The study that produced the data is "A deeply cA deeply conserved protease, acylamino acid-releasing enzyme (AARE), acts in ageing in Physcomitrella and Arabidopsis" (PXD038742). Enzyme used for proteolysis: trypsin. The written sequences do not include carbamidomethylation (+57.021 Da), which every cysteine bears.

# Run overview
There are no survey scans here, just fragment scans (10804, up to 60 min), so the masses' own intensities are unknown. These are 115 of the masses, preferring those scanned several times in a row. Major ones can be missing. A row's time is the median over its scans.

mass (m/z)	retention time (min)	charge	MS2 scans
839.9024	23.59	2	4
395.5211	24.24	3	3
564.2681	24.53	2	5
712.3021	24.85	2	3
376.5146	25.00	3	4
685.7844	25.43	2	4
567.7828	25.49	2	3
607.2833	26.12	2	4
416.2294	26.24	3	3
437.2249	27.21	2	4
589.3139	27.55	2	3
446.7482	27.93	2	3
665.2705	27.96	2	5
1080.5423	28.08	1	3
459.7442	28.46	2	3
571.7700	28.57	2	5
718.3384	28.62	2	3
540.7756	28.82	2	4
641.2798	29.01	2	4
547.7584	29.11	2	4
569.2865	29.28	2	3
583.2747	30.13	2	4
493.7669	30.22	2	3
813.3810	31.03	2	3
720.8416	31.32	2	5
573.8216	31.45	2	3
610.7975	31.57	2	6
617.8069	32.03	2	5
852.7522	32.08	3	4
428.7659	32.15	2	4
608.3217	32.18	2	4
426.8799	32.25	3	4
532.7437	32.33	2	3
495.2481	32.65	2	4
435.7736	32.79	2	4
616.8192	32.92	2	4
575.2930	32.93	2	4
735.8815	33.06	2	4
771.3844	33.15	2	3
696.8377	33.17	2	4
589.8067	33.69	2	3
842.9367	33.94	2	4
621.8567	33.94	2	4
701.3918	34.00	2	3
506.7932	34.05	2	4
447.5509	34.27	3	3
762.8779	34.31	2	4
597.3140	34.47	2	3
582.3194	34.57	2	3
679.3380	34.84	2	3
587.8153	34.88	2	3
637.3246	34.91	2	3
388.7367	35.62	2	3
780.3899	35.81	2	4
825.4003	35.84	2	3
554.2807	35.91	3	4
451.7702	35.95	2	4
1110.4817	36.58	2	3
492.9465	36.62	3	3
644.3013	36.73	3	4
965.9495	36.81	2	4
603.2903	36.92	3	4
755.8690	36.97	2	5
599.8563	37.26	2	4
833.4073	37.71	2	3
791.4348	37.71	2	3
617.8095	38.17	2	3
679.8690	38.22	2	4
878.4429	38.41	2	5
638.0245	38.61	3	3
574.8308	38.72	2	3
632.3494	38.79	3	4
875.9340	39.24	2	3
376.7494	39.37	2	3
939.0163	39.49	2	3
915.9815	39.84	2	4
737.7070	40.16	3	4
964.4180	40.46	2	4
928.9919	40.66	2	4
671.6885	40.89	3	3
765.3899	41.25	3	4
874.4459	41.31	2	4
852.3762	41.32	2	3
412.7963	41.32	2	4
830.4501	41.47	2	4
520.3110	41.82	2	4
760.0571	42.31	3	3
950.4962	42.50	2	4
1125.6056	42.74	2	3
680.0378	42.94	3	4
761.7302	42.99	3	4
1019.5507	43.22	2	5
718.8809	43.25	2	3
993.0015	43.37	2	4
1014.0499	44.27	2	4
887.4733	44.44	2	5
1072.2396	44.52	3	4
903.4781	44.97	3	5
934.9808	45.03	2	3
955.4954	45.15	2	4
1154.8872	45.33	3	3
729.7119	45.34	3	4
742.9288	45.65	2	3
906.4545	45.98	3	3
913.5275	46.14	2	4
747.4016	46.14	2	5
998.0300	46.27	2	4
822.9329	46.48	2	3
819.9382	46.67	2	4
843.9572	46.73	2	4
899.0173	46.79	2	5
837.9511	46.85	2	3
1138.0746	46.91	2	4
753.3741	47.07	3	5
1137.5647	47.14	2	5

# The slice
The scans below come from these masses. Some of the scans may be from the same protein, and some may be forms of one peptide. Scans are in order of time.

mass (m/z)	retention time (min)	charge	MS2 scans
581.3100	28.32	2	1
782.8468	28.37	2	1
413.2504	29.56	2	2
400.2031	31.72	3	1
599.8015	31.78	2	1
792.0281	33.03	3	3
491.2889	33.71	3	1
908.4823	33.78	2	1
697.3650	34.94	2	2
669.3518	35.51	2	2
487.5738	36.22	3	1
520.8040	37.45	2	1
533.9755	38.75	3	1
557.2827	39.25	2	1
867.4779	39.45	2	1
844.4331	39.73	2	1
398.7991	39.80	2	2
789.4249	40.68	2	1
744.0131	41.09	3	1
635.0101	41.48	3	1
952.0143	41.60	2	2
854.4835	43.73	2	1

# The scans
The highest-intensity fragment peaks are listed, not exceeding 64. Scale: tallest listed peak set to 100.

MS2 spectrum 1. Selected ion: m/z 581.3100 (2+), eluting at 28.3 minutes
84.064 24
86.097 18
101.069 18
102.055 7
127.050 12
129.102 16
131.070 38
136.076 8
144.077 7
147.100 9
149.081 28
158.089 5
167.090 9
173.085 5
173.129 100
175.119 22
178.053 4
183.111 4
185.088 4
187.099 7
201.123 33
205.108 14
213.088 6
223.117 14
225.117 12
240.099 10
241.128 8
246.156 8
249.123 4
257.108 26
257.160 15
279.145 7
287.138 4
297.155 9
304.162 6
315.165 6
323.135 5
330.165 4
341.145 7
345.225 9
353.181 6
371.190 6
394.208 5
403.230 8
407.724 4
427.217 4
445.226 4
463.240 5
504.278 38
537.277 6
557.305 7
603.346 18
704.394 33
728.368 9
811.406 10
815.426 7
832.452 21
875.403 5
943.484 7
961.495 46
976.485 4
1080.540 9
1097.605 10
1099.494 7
Likeliest peptide: TVEQTVTVER
Conf.: near certain, 99%
Source protein: C2 domain-containing protein (LOC112295771, A0A2K1IX65, Physcomitrium patens)
Peak labels: imm E at 102.055 | a2 at 173.129 | y1 at 175.119 | b2-18 at 183.111 | b2 at 201.123 | y2-17 at 287.138 | y2 at 304.162 | b3 at 330.165 | y3 at 403.230 | y7-18(2+) at 407.724 | y4 at 504.278 | y5 at 603.346 | y6 at 704.394 | y7-17 at 815.426 | y7 at 832.452 | y8-18 at 943.484 | y8 at 961.495

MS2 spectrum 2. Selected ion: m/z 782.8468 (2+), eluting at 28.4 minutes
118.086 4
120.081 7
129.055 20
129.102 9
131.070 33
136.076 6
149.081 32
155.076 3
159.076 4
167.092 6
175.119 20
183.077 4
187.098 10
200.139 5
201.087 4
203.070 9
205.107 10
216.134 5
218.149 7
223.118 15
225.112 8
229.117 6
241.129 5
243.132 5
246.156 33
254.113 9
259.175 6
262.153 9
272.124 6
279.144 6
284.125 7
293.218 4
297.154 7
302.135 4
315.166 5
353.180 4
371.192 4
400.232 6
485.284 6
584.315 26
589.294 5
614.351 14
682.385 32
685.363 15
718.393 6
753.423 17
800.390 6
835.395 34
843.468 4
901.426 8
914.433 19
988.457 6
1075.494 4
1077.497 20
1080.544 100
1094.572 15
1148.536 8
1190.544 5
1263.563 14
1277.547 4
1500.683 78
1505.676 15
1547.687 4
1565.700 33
Likeliest peptide: DSVDAYNDTPSPQR
Conf.: near certain, 99%
Source protein: C2 domain-containing protein (LOC112295771, A0A2K1IX65, Physcomitrium patens)
Peak labels: imm Y at 136.076 | y1 at 175.119 | b2 at 203.070 | b3-18 at 284.125 | b3 at 302.135 | y3 at 400.232 | y5 at 584.315 | y6 at 685.363 | y7 at 800.390 | y8 at 914.433 | y9 at 1077.497 | y10 at 1148.536 | y11 at 1263.563

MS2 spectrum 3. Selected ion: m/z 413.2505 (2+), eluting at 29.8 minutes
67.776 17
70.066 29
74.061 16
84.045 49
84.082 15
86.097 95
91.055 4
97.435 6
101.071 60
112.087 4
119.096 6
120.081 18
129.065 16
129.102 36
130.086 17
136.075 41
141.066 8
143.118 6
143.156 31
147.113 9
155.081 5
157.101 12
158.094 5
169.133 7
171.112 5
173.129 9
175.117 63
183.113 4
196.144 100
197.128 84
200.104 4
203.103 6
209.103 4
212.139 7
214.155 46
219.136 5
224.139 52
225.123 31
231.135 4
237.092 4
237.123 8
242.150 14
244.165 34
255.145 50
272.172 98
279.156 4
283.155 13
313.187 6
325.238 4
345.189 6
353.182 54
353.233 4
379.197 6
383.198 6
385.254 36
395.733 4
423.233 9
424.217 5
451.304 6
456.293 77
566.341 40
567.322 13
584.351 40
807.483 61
Likeliest peptide: QLQALPR
Conf.: near certain, 99%
Source protein: Small ribosomal subunit protein uS14c (rps14, Q8MFA1, Physcomitrium patens)
Peak labels: imm P at 70.066 | imm Q-17 at 84.045 | imm L/I at 86.097 | a1 at 101.071 | imm R-17 at 112.087 | y1-17 at 158.094 | y1 at 175.117 | internal-QA at 200.104 | a2 at 214.155 | b2-18 at 224.139 | b2-17 at 225.123 | b2 at 242.150 | y2-17 at 255.145 | y2 at 272.172 | internal-LQA at 313.187 | b3-17 at 353.182 | y3 at 385.254 | b4-18 at 423.233 | b4-17 at 424.217 | y4 at 456.293 | y5-17 at 567.322 | y5 at 584.351

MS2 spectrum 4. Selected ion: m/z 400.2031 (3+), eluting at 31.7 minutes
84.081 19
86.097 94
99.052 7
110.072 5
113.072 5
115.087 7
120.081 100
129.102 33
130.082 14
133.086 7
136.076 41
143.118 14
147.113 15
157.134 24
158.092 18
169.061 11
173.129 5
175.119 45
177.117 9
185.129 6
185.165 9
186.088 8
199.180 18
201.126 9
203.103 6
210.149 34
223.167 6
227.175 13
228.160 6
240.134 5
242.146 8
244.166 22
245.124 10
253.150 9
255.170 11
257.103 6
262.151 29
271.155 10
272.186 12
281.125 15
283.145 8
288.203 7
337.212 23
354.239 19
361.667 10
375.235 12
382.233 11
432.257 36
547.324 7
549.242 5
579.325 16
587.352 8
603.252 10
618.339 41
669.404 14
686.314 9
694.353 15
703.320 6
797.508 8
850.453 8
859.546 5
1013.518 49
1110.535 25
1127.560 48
Likeliest peptide: ANYRDFGLSR
Conf.: near certain, 99%
Source protein: Small ribosomal subunit protein uS14c (rps14, Q8MFA1, Physcomitrium patens)
Peak labels: imm L/I at 86.097 | imm F at 120.081 | imm Y at 136.076 | a2 at 158.092 | b2-17 at 169.061 | y1 at 175.119 | b2 at 186.088 | y2-17 at 245.124 | y2 at 262.151 | y3 at 375.235 | y4 at 432.257 | internal-NYRD at 549.242 | y5 at 579.325 | b5-17 at 603.252 | y6 at 694.353 | y7 at 850.453 | y8 at 1013.518 | y9-17 at 1110.535 | y9 at 1127.560

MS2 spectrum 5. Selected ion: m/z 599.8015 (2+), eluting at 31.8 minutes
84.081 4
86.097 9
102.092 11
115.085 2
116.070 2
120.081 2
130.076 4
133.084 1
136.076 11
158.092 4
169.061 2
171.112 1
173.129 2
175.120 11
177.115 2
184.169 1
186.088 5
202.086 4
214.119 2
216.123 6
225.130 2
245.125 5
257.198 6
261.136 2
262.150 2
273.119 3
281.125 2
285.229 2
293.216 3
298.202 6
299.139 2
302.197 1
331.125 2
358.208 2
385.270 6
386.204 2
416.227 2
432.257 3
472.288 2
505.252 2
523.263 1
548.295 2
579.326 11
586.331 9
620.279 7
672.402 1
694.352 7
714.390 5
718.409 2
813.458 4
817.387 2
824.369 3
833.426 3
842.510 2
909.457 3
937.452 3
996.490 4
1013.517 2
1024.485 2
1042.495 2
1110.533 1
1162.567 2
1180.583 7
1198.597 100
Same neutral mass as scan 4, at another charge and at about the same time. Recurring here: scan 4's b2, y1, y2, y4, y5, y6 and y8.
Likeliest peptide: ANYRDFGLSR
Conf.: near certain, 99%
Source protein: Small ribosomal subunit protein uS14c (rps14, Q8MFA1, Physcomitrium patens)
Peak labels: imm L/I at 86.097 | imm F at 120.081 | imm Y at 136.076 | a2 at 158.092 | b2-17 at 169.061 | y1 at 175.120 | b2 at 186.088 | y2-17 at 245.125 | y2 at 262.150 | y3-17 at 358.208 | y4 at 432.257 | b4 at 505.252 | y5 at 579.326 | b5 at 620.279 | y6 at 694.352 | b7 at 824.369 | y7-17 at 833.426 | a8 at 909.457 | b8 at 937.452 | y8-17 at 996.490 | y8 at 1013.517 | b9 at 1024.485 | y9-17 at 1110.533 | parent at 1198.597

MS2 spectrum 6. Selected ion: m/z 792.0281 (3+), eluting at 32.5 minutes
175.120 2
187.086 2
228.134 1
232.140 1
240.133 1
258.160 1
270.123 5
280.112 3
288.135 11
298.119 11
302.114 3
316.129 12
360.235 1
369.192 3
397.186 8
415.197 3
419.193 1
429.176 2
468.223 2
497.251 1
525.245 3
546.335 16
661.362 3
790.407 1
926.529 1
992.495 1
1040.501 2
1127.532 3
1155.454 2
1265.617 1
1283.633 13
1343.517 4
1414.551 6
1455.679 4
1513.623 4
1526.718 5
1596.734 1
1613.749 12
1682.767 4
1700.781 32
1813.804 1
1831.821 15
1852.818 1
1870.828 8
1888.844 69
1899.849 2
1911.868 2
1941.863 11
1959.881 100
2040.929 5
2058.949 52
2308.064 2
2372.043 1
Likeliest peptide: not identified

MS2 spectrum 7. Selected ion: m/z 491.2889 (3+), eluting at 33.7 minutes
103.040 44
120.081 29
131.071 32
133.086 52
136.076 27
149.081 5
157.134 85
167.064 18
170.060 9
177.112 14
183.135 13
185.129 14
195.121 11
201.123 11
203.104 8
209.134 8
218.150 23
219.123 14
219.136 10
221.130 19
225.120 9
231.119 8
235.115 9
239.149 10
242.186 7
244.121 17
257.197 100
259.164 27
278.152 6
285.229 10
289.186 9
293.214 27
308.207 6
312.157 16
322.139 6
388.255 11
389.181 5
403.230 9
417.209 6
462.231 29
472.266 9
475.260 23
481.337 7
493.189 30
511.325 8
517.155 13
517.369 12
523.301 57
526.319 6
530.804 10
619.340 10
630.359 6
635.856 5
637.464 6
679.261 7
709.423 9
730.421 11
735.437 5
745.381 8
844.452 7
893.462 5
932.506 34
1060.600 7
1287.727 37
Likeliest peptide: AIGGLKDQTSIGIAK
Conf.: very likely, 90%
Source protein: ENTH domain-containing protein (LOC112292669, A0A2K1JBZ0, Physcomitrium patens)
Peak labels: a2 at 157.134 | b2 at 185.129 | y2-17 at 201.123 | y2 at 218.150 | y4 at 388.255 | y10(2+) at 530.804 | b13-17(2+) at 619.340 | y13-17(2+) at 635.856 | y9 at 932.506 | y10 at 1060.600 | y13 at 1287.727

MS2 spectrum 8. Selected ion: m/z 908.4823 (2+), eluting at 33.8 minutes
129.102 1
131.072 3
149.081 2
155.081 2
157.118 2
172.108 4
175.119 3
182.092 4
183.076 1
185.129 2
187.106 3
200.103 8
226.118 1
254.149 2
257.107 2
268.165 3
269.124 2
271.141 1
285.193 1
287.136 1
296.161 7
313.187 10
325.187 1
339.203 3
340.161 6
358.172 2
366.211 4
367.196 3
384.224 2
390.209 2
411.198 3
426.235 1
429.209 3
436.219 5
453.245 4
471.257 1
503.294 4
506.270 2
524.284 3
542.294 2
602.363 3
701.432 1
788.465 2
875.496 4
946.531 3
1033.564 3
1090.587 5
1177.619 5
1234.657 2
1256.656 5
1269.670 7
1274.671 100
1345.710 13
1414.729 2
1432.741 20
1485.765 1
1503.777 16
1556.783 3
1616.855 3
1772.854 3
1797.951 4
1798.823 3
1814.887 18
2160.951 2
Likeliest peptide: QAIASAPSGSASSVVLTNR
Conf.: near certain, 99%
Source protein: ENTH domain-containing protein (LOC112292669, A0A2K1JBZ0, Physcomitrium patens)
Peak labels: a2 at 172.108 | y1 at 175.119 | b2-18 at 182.092 | b2-17 at 183.076 | internal-AI at 185.129 | internal-SV at 187.106 | b2 at 200.103 | a3 at 285.193 | b3-17 at 296.161 | b3 at 313.187 | b4-18 at 366.211 | b4-17 at 367.196 | b4 at 384.224 | y3 at 390.209 | b5-18 at 453.245 | b5 at 471.257 | y4 at 503.294 | b6-18 at 524.284 | b6 at 542.294 | y5 at 602.363 | y6 at 701.432 | y7 at 788.465 | y8 at 875.496 | y9 at 946.531 | y10 at 1033.564 | y11 at 1090.587 | y12 at 1177.619 | y13-18 at 1256.656 | y13 at 1274.671 | y14 at 1345.710 | y15-18 at 1414.729 | y15 at 1432.741 | y16-18 at 1485.765 | y16 at 1503.777 | y17 at 1616.855

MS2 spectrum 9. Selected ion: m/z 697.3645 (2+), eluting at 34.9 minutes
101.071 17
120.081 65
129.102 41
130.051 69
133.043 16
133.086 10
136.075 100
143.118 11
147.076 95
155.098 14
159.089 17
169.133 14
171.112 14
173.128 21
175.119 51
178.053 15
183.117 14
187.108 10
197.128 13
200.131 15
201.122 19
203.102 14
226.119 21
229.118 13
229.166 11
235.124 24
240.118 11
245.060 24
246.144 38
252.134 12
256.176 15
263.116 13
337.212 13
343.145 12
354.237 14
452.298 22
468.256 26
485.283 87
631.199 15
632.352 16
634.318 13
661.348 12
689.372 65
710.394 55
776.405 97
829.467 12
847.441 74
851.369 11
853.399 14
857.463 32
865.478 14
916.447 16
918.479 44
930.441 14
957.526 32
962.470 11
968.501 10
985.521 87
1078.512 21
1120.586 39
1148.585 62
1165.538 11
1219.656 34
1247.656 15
Likeliest peptide: RVPVSNGFQYVQ
Conf.: near certain, 99%
Source protein: Acylamino-acid-releasing enzyme (LOC112278092, A0A7I3Z8L5, Physcomitrium patens)
Peak labels: imm Q at 101.071 | imm F at 120.081 | y1-17 at 130.051 | imm Y at 136.075 | y1 at 147.076 | y2-17 at 229.118 | y2 at 246.144 | b2 at 256.176 | b4 at 452.298 | b7 at 710.394 | a8 at 829.467 | b8 at 857.463 | a9 at 957.526 | b9-17 at 968.501 | b9 at 985.521 | a10 at 1120.586 | b10 at 1148.585 | a11 at 1219.656 | b11 at 1247.656

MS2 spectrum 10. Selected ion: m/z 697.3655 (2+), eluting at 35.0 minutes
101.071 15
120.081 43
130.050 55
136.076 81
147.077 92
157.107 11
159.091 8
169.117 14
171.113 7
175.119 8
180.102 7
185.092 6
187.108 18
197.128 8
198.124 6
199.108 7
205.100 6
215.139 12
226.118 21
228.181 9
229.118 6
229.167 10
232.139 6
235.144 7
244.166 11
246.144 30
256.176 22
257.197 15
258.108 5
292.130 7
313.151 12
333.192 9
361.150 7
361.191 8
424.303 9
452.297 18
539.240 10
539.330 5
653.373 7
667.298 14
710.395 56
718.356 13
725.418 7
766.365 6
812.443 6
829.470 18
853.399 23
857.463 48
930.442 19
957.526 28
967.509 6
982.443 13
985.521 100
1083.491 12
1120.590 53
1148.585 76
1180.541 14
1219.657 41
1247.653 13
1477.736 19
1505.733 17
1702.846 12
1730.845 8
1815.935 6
The same precursor as scan 9 and at about the same time. Shared peaks include scan 9's b4, b7, b8, b9, b10, b11, y1 and y2.
Likeliest peptide: RVPVSNGFQYVQ
Conf.: near certain, 99%
Source protein: Acylamino-acid-releasing enzyme (LOC112278092, A0A7I3Z8L5, Physcomitrium patens)
Peak labels: imm Q at 101.071 | imm F at 120.081 | y1-17 at 130.050 | imm Y at 136.076 | y1 at 147.077 | internal-VS at 187.108 | internal-VP at 197.128 | a2 at 228.181 | y2-17 at 229.118 | y2 at 246.144 | b2 at 256.176 | internal-QY at 292.130 | a4 at 424.303 | b4 at 452.297 | b5 at 539.330 | b6 at 653.373 | b7 at 710.395 | a8 at 829.470 | b8 at 857.463 | a9 at 957.526 | b9-18 at 967.509 | b9 at 985.521 | a10 at 1120.590 | b10 at 1148.585 | a11 at 1219.657 | b11 at 1247.653

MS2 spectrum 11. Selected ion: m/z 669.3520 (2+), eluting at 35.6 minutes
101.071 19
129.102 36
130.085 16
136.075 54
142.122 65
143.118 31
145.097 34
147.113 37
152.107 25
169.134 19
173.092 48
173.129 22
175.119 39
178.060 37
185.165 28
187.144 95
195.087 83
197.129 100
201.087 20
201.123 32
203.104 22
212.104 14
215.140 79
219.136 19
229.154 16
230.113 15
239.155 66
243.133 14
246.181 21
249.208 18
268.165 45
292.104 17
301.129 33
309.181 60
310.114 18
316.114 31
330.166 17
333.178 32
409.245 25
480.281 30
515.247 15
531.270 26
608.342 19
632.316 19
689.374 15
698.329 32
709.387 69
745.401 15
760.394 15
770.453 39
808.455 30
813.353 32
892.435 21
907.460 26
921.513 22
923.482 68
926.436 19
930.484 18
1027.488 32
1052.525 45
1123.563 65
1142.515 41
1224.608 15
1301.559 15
Likeliest peptide: unidentified

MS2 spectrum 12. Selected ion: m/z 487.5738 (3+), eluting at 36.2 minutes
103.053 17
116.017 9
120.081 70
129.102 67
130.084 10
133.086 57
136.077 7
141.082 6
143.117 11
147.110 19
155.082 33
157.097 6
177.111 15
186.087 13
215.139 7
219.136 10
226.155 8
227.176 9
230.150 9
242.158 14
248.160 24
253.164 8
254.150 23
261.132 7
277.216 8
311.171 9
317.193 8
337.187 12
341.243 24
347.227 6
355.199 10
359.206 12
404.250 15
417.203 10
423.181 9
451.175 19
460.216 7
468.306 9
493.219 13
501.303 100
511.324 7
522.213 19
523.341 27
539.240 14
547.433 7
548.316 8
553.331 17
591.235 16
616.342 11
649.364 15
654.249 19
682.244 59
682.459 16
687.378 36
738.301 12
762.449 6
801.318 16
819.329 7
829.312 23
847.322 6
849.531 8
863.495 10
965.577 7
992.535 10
Likeliest peptide: EMAHACFLPGVTK
Conf.: near certain, 99%
Source protein: Small ribosomal subunit protein uS14c (rps14, Q8MFA1, Physcomitrium patens)
Peak labels: imm F at 120.081 | y1-18 at 129.102 | y1-17 at 130.084 | y1 at 147.110 | y2-18 at 230.150 | y2 at 248.160 | internal-PGV at 254.150 | y3 at 347.227 | internal-PGVT at 355.199 | y4 at 404.250 | b4-18 at 451.175 | y5 at 501.303 | b5-18 at 522.213 | b6-18 at 682.244 | a7 at 819.329 | b7-18 at 829.312 | b7 at 847.322

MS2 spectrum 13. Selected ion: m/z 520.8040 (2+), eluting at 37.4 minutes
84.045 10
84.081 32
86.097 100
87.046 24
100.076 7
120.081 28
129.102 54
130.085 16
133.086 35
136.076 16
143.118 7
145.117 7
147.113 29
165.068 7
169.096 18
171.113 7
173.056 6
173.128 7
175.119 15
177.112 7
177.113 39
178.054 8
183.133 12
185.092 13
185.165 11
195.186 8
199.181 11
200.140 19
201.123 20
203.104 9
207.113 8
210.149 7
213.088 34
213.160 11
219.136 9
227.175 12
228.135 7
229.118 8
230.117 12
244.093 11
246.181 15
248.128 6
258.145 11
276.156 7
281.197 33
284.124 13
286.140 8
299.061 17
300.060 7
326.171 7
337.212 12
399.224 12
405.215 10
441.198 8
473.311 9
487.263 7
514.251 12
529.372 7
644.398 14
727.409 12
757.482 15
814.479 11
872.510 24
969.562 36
Likeliest peptide: APDLDVAIVK
Conf.: near certain, 99%
Source protein: ENTH domain-containing protein (LOC112292669, A0A2K1JBZ0, Physcomitrium patens)
Peak labels: imm K-17 at 84.081 | imm L/I at 86.097 | y1-18 at 129.102 | y1-17 at 130.085 | y1 at 147.113 | b2 at 169.096 | y2 at 246.181 | b3 at 284.124 | internal-DVA at 286.140 | internal-PDL at 326.171 | internal-LDVA at 399.224 | internal-PDLD at 441.198 | y5 at 529.372 | y6 at 644.398 | y7 at 757.482 | y8 at 872.510 | y9 at 969.562

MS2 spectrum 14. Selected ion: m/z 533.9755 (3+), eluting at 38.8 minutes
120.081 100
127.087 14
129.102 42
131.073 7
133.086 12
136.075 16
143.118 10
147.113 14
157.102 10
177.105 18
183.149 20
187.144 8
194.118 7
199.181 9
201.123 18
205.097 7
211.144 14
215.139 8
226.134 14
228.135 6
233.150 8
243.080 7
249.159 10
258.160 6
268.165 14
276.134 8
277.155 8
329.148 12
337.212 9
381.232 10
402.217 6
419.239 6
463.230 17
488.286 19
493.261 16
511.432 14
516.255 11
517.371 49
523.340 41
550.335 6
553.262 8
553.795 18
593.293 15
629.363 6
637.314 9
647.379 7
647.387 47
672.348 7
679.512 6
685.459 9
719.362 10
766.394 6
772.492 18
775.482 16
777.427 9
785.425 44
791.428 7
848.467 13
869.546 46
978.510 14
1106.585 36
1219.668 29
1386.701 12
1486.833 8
Likeliest peptide: IGPLISEDKPLYVR
Conf.: near certain, 98%
Source protein: C2 domain-containing protein (LOC112295771, A0A2K1IX65, Physcomitrium patens)
Peak labels: imm Y at 136.075 | a2 at 143.118 | b3 at 268.165 | y3-18 at 419.239 | y4 at 550.335 | y9(2+) at 553.795 | y5 at 647.387 | y6 at 775.482 | y9 at 1106.585 | y10 at 1219.668 | y13 at 1486.833

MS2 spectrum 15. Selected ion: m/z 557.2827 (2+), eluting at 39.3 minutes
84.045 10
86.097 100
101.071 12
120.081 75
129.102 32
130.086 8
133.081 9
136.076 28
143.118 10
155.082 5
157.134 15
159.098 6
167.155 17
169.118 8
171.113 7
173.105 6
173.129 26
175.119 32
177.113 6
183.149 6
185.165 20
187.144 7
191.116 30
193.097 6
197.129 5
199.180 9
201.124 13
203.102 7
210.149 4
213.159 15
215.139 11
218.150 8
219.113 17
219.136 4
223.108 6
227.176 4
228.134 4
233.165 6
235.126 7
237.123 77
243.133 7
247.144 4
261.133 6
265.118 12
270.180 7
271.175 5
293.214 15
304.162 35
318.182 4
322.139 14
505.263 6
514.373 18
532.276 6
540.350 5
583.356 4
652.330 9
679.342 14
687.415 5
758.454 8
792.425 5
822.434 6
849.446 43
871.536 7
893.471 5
Likeliest peptide: TYGLFLDER
Conf.: near certain, 99%
Source protein: ENTH domain-containing protein (LOC112292669, A0A2K1JBZ0, Physcomitrium patens)
Peak labels: imm E-18 at 84.045 | imm L/I at 86.097 | imm F at 120.081 | imm Y at 136.076 | internal-GL-28 at 143.118 | internal-GL at 171.113 | y1 at 175.119 | a2 at 237.123 | b2 at 265.118 | y2 at 304.162 | internal-GLF at 318.182 | b3 at 322.139 | y4 at 532.276 | y5 at 679.342 | y6 at 792.425 | y7 at 849.446

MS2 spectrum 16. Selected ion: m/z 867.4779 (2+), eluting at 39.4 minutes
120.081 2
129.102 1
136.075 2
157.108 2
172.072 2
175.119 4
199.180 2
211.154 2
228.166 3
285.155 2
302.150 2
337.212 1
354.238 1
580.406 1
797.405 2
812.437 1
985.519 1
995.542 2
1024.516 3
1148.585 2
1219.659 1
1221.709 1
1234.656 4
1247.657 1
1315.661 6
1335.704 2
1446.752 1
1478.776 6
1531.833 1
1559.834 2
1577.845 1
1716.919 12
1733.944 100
Compared with scan 10, this peptide measures about 340.22 Da heavier. Shared peaks include that scan's b9, b10 and b11.
Likeliest peptide: RVPVSNGFQYVQALR
Conf.: very likely, 90%
Source protein: Acylamino-acid-releasing enzyme (LOC112278092, A0A7I3Z8L5, Physcomitrium patens)
Peak labels: imm F at 120.081 | imm Y at 136.075 | y1-18 at 157.108 | y1 at 175.119 | b9 at 985.519 | b10 at 1148.585 | a11 at 1219.659 | b11 at 1247.657 | b13 at 1446.752 | y13 at 1478.776 | a14 at 1531.833 | b14 at 1559.834 | y14 at 1577.845 | parent at 1733.944

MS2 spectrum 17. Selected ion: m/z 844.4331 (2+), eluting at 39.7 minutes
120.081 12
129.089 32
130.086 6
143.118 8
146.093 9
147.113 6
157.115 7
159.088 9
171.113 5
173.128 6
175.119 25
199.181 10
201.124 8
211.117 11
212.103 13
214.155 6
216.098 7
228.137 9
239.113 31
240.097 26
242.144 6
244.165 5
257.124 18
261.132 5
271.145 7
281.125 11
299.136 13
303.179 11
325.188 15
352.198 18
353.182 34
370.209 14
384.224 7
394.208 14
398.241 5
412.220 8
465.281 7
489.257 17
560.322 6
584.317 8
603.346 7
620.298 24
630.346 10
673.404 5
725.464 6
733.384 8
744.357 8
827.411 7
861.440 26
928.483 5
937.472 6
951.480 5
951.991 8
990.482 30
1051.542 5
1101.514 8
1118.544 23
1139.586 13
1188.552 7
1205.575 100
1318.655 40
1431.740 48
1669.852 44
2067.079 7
Likeliest peptide: QQLLSQEQIMWQR
Conf.: near certain, 99%
Source protein: ENTH domain-containing protein (LOC112292669, A0A2K1JBZ0, Physcomitrium patens)
Peak labels: internal-LS-28 at 173.128 | y1 at 175.119 | internal-LS at 201.124 | internal-SQ at 216.098 | b2-18 at 239.113 | b2-17 at 240.097 | b2 at 257.124 | y2 at 303.179 | b3-18 at 352.198 | b3-17 at 353.182 | b3 at 370.209 | b4-18 at 465.281 | y3 at 489.257 | y4 at 620.298 | y5 at 733.384 | y6 at 861.440 | b8-18 at 937.472 | y7 at 990.482 | b9-17 at 1051.542 | y8-17 at 1101.514 | y8 at 1118.544 | y9-17 at 1188.552 | y9 at 1205.575 | y10 at 1318.655 | y11 at 1431.740

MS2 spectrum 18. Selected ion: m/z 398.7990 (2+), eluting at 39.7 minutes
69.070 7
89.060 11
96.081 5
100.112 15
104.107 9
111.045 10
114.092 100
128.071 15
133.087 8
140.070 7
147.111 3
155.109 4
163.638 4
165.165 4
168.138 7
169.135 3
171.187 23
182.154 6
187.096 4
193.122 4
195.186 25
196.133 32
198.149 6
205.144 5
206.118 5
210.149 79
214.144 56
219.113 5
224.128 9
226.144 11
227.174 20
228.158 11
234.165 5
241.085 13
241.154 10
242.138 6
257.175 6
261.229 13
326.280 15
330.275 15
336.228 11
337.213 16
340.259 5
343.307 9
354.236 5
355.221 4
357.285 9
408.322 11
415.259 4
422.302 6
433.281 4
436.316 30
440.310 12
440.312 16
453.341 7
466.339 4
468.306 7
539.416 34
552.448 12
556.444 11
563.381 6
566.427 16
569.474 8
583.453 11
Likeliest peptide: unknown

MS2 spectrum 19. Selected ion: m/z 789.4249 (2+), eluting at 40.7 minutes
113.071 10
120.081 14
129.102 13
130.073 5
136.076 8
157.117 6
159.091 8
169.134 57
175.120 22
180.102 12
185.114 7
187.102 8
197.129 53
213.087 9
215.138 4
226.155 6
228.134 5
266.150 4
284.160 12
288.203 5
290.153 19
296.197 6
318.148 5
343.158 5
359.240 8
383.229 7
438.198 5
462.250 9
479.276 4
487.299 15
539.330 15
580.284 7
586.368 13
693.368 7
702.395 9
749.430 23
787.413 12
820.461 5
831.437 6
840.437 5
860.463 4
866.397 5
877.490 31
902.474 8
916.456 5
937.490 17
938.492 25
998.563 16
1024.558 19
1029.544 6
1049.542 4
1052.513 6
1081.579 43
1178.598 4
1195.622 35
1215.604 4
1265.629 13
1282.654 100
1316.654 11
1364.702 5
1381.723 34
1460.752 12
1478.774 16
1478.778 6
Likeliest peptide: VPVSNGFQYVQALR
Conf.: near certain, 99%
Source protein: Acylamino-acid-releasing enzyme (LOC112278092, A0A7I3Z8L5, Physcomitrium patens)
Peak labels: imm F at 120.081 | imm Y at 136.076 | a2 at 169.134 | y1 at 175.120 | b2 at 197.129 | internal-VQ at 228.134 | internal-PVS-18 at 266.150 | internal-PVS at 284.160 | y2 at 288.203 | b3 at 296.197 | y3 at 359.240 | b4 at 383.229 | y4 at 487.299 | y5 at 586.368 | y6 at 749.430 | y7-17 at 860.463 | y7 at 877.490 | y8 at 1024.558 | y9 at 1081.579 | y10-17 at 1178.598 | y10 at 1195.622 | y11-17 at 1265.629 | y11 at 1282.654 | y12-17 at 1364.702 | y12 at 1381.723 | y13 at 1478.774

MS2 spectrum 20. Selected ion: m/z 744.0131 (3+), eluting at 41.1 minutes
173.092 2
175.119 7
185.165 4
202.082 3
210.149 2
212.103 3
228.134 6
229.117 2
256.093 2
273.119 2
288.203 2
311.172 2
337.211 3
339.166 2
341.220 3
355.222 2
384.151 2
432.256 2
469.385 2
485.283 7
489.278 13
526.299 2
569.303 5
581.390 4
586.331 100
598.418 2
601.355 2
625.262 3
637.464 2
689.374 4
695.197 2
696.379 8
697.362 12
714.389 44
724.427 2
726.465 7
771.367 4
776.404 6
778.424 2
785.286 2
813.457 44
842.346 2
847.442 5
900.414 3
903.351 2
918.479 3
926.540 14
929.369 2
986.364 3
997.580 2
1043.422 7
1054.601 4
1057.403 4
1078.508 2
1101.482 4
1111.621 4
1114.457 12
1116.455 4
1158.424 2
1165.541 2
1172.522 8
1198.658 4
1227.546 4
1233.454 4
Likeliest peptide: no confident match

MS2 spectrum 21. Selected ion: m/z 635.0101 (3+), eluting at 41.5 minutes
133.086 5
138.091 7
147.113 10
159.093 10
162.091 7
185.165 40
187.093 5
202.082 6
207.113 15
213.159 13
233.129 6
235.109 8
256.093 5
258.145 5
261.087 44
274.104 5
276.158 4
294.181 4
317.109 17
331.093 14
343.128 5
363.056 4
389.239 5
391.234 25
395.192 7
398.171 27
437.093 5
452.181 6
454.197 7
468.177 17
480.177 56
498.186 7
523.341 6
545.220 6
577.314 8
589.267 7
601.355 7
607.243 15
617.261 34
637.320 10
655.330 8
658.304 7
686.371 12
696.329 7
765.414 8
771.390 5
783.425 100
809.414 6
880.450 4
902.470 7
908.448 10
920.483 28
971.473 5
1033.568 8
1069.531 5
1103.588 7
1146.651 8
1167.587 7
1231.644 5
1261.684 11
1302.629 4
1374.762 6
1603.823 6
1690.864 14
Likeliest peptide: VLSNDIDLLHPPAELEK
Conf.: near certain, 99%
Source protein: 40S ribosomal protein S27 (LOC112295665, A0A2K1IZP8, Physcomitrium patens)
Peak labels: y1 at 147.113 | a2 at 185.165 | b2 at 213.159 | y2-18 at 258.145 | y2 at 276.158 | internal-SND at 317.109 | y3 at 389.239 | internal-PPAE at 395.192 | internal-PPAELE at 637.320 | y6 at 686.371 | y7-18 at 765.414 | y7 at 783.425 | y16(2+) at 902.470 | y8 at 920.483 | y9 at 1033.568 | y10 at 1146.651 | y11 at 1261.684 | y12 at 1374.762 | y14 at 1603.823 | y15 at 1690.864

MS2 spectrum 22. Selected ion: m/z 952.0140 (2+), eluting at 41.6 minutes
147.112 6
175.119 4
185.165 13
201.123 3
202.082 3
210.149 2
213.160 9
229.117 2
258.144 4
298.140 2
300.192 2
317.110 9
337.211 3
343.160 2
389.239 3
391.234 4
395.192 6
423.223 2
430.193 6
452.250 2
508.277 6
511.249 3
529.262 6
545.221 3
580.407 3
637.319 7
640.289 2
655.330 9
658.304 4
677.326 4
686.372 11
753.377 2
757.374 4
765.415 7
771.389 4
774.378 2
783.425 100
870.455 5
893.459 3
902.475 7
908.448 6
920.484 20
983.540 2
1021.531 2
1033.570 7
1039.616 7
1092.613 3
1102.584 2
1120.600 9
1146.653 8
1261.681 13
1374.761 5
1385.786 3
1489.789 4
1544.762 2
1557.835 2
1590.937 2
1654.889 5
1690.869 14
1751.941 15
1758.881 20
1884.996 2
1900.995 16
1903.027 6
The same neutral mass as scan 21, at another charge and at about the same time. The peaks in common include scan 21's y7, y8, y9, y10, y11, y12, y15 and y16(2+).
Likeliest peptide: VLSNDIDLLHPPAELEK
Conf.: near certain, 99%
Source protein: 40S ribosomal protein S27 (LOC112295665, A0A2K1IZP8, Physcomitrium patens)
Peak labels: y1 at 147.112 | a2 at 185.165 | internal-LS at 201.123 | internal-SN at 202.082 | b2 at 213.160 | internal-DI at 229.117 | y2-18 at 258.144 | internal-PAE at 298.140 | b3 at 300.192 | internal-SND at 317.110 | internal-NDI at 343.160 | y3 at 389.239 | internal-PPAE at 395.192 | internal-LSND at 430.193 | y9-18(2+) at 508.277 | b5-18 at 511.249 | b5 at 529.262 | internal-PPAELE at 637.319 | y6 at 686.372 | b7 at 757.374 | y7-18 at 765.415 | y7 at 783.425 | b8 at 870.455 | y16(2+) at 902.475 | y8 at 920.484 | b9 at 983.540 | y9 at 1033.570 | a10 at 1092.613 | b10-18 at 1102.584 | b10 at 1120.600 | y10 at 1146.653 | y11 at 1261.681 | y12 at 1374.761 | y13 at 1489.789 | y15 at 1690.869 | parent at 1903.027

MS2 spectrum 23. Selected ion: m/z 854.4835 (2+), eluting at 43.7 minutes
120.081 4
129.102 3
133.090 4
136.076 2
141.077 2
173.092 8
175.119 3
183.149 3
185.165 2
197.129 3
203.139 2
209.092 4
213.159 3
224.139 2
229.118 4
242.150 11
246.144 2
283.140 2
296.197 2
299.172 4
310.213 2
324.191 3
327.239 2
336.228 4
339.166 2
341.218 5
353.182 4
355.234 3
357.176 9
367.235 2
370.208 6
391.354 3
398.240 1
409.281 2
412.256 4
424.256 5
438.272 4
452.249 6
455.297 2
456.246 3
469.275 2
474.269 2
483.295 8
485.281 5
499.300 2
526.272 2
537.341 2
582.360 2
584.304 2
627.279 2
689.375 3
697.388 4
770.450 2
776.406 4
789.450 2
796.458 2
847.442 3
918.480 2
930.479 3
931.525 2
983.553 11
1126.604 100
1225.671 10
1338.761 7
Likeliest peptide: AGLQLVPVCLTGPGLGR
Conf.: near certain, 99%
Source protein: 4-hydroxy-tetrahydrodipicolinate reductase (LOC112292673, A0A2K1JCC6, Physcomitrium patens)
Peak labels: y1 at 175.119 | internal-LV-28 at 185.165 | internal-VP at 197.129 | internal-LV at 213.159 | b3-18 at 224.139 | b3 at 242.150 | internal-VPV at 296.197 | internal-GLQ at 299.172 | internal-LVP at 310.213 | internal-QLV at 341.218 | b4-17 at 353.182 | internal-LQL at 355.234 | b4 at 370.208 | internal-LVPV at 409.281 | internal-GLQL at 412.256 | internal-QLVP at 438.272 | a5 at 455.297 | b5 at 483.295 | y5 at 499.300 | b6 at 582.360 | y8 at 770.450 | y9 at 930.479 | y11 at 1126.604 | y12 at 1225.671 | y13 at 1338.761

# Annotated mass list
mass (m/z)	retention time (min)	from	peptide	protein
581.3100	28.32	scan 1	TVEQTVTVER	C2 domain-containing protein (A0A2K1IX65)
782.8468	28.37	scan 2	DSVDAYNDTPSPQR	C2 domain-containing protein (A0A2K1IX65)
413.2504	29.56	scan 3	QLQALPR	rps14
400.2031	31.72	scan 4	ANYRDFGLSR	rps14
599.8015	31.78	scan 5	ANYRDFGLSR	rps14
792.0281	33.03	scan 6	unassigned	-
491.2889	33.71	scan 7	AIGGLKDQTSIGIAK	ENTH domain-containing protein (A0A2K1JBZ0)
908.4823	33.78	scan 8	QAIASAPSGSASSVVLTNR	ENTH domain-containing protein (A0A2K1JBZ0)
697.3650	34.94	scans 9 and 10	RVPVSNGFQYVQ	Acylamino-acid-releasing enzyme (A0A7I3Z8L5)
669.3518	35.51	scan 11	unassigned	-
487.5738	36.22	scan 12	EMAHACFLPGVTK	rps14
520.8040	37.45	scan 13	APDLDVAIVK	ENTH domain-containing protein (A0A2K1JBZ0)
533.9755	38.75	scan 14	IGPLISEDKPLYVR	C2 domain-containing protein (A0A2K1IX65)
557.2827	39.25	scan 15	TYGLFLDER	ENTH domain-containing protein (A0A2K1JBZ0)
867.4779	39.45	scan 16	RVPVSNGFQYVQALR	Acylamino-acid-releasing enzyme (A0A7I3Z8L5)
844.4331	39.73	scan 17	QQLLSQEQIMWQR	ENTH domain-containing protein (A0A2K1JBZ0)
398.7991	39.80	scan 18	unassigned	-
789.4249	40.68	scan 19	VPVSNGFQYVQALR	Acylamino-acid-releasing enzyme (A0A7I3Z8L5)
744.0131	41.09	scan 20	unassigned	-
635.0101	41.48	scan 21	VLSNDIDLLHPPAELEK	40S ribosomal protein S27 (A0A2K1IZP8)
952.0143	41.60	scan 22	VLSNDIDLLHPPAELEK	40S ribosomal protein S27 (A0A2K1IZP8)
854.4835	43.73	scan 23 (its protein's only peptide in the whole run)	AGLQLVPVCLTGPGLGR	4-hydroxy-tetrahydrodipicolinate reductase (A0A2K1JCC6) (rests on one peptide)

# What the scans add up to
- Scans 1, 2 and 14: 3 peptides of C2 domain-containing protein (LOC112295771, A0A2K1IX65, Physcomitrium patens). These scans cover residues 179-192, 360-373 and 829-838 of its 1806 residues.
- Scans 3, 4, 5 and 12: 3 peptides of Small ribosomal subunit protein uS14c (rps14, Q8MFA1, Physcomitrium patens). These scans cover residues 46-52, 71-80 and 85-97 of its 100 residues.
- Scans 7, 8, 13, 15 and 17: 5 peptides of ENTH domain-containing protein (LOC112292669, A0A2K1JBZ0, Physcomitrium patens). These scans cover residues 11-25, 31-40, 142-150, 549-567 and 612-624 of its 673 residues.
- Scans 9, 10, 16 and 19: 3 peptides of Acylamino-acid-releasing enzyme (LOC112278092, A0A7I3Z8L5, Physcomitrium patens). These scans cover residues 808-822 of its 862 residues.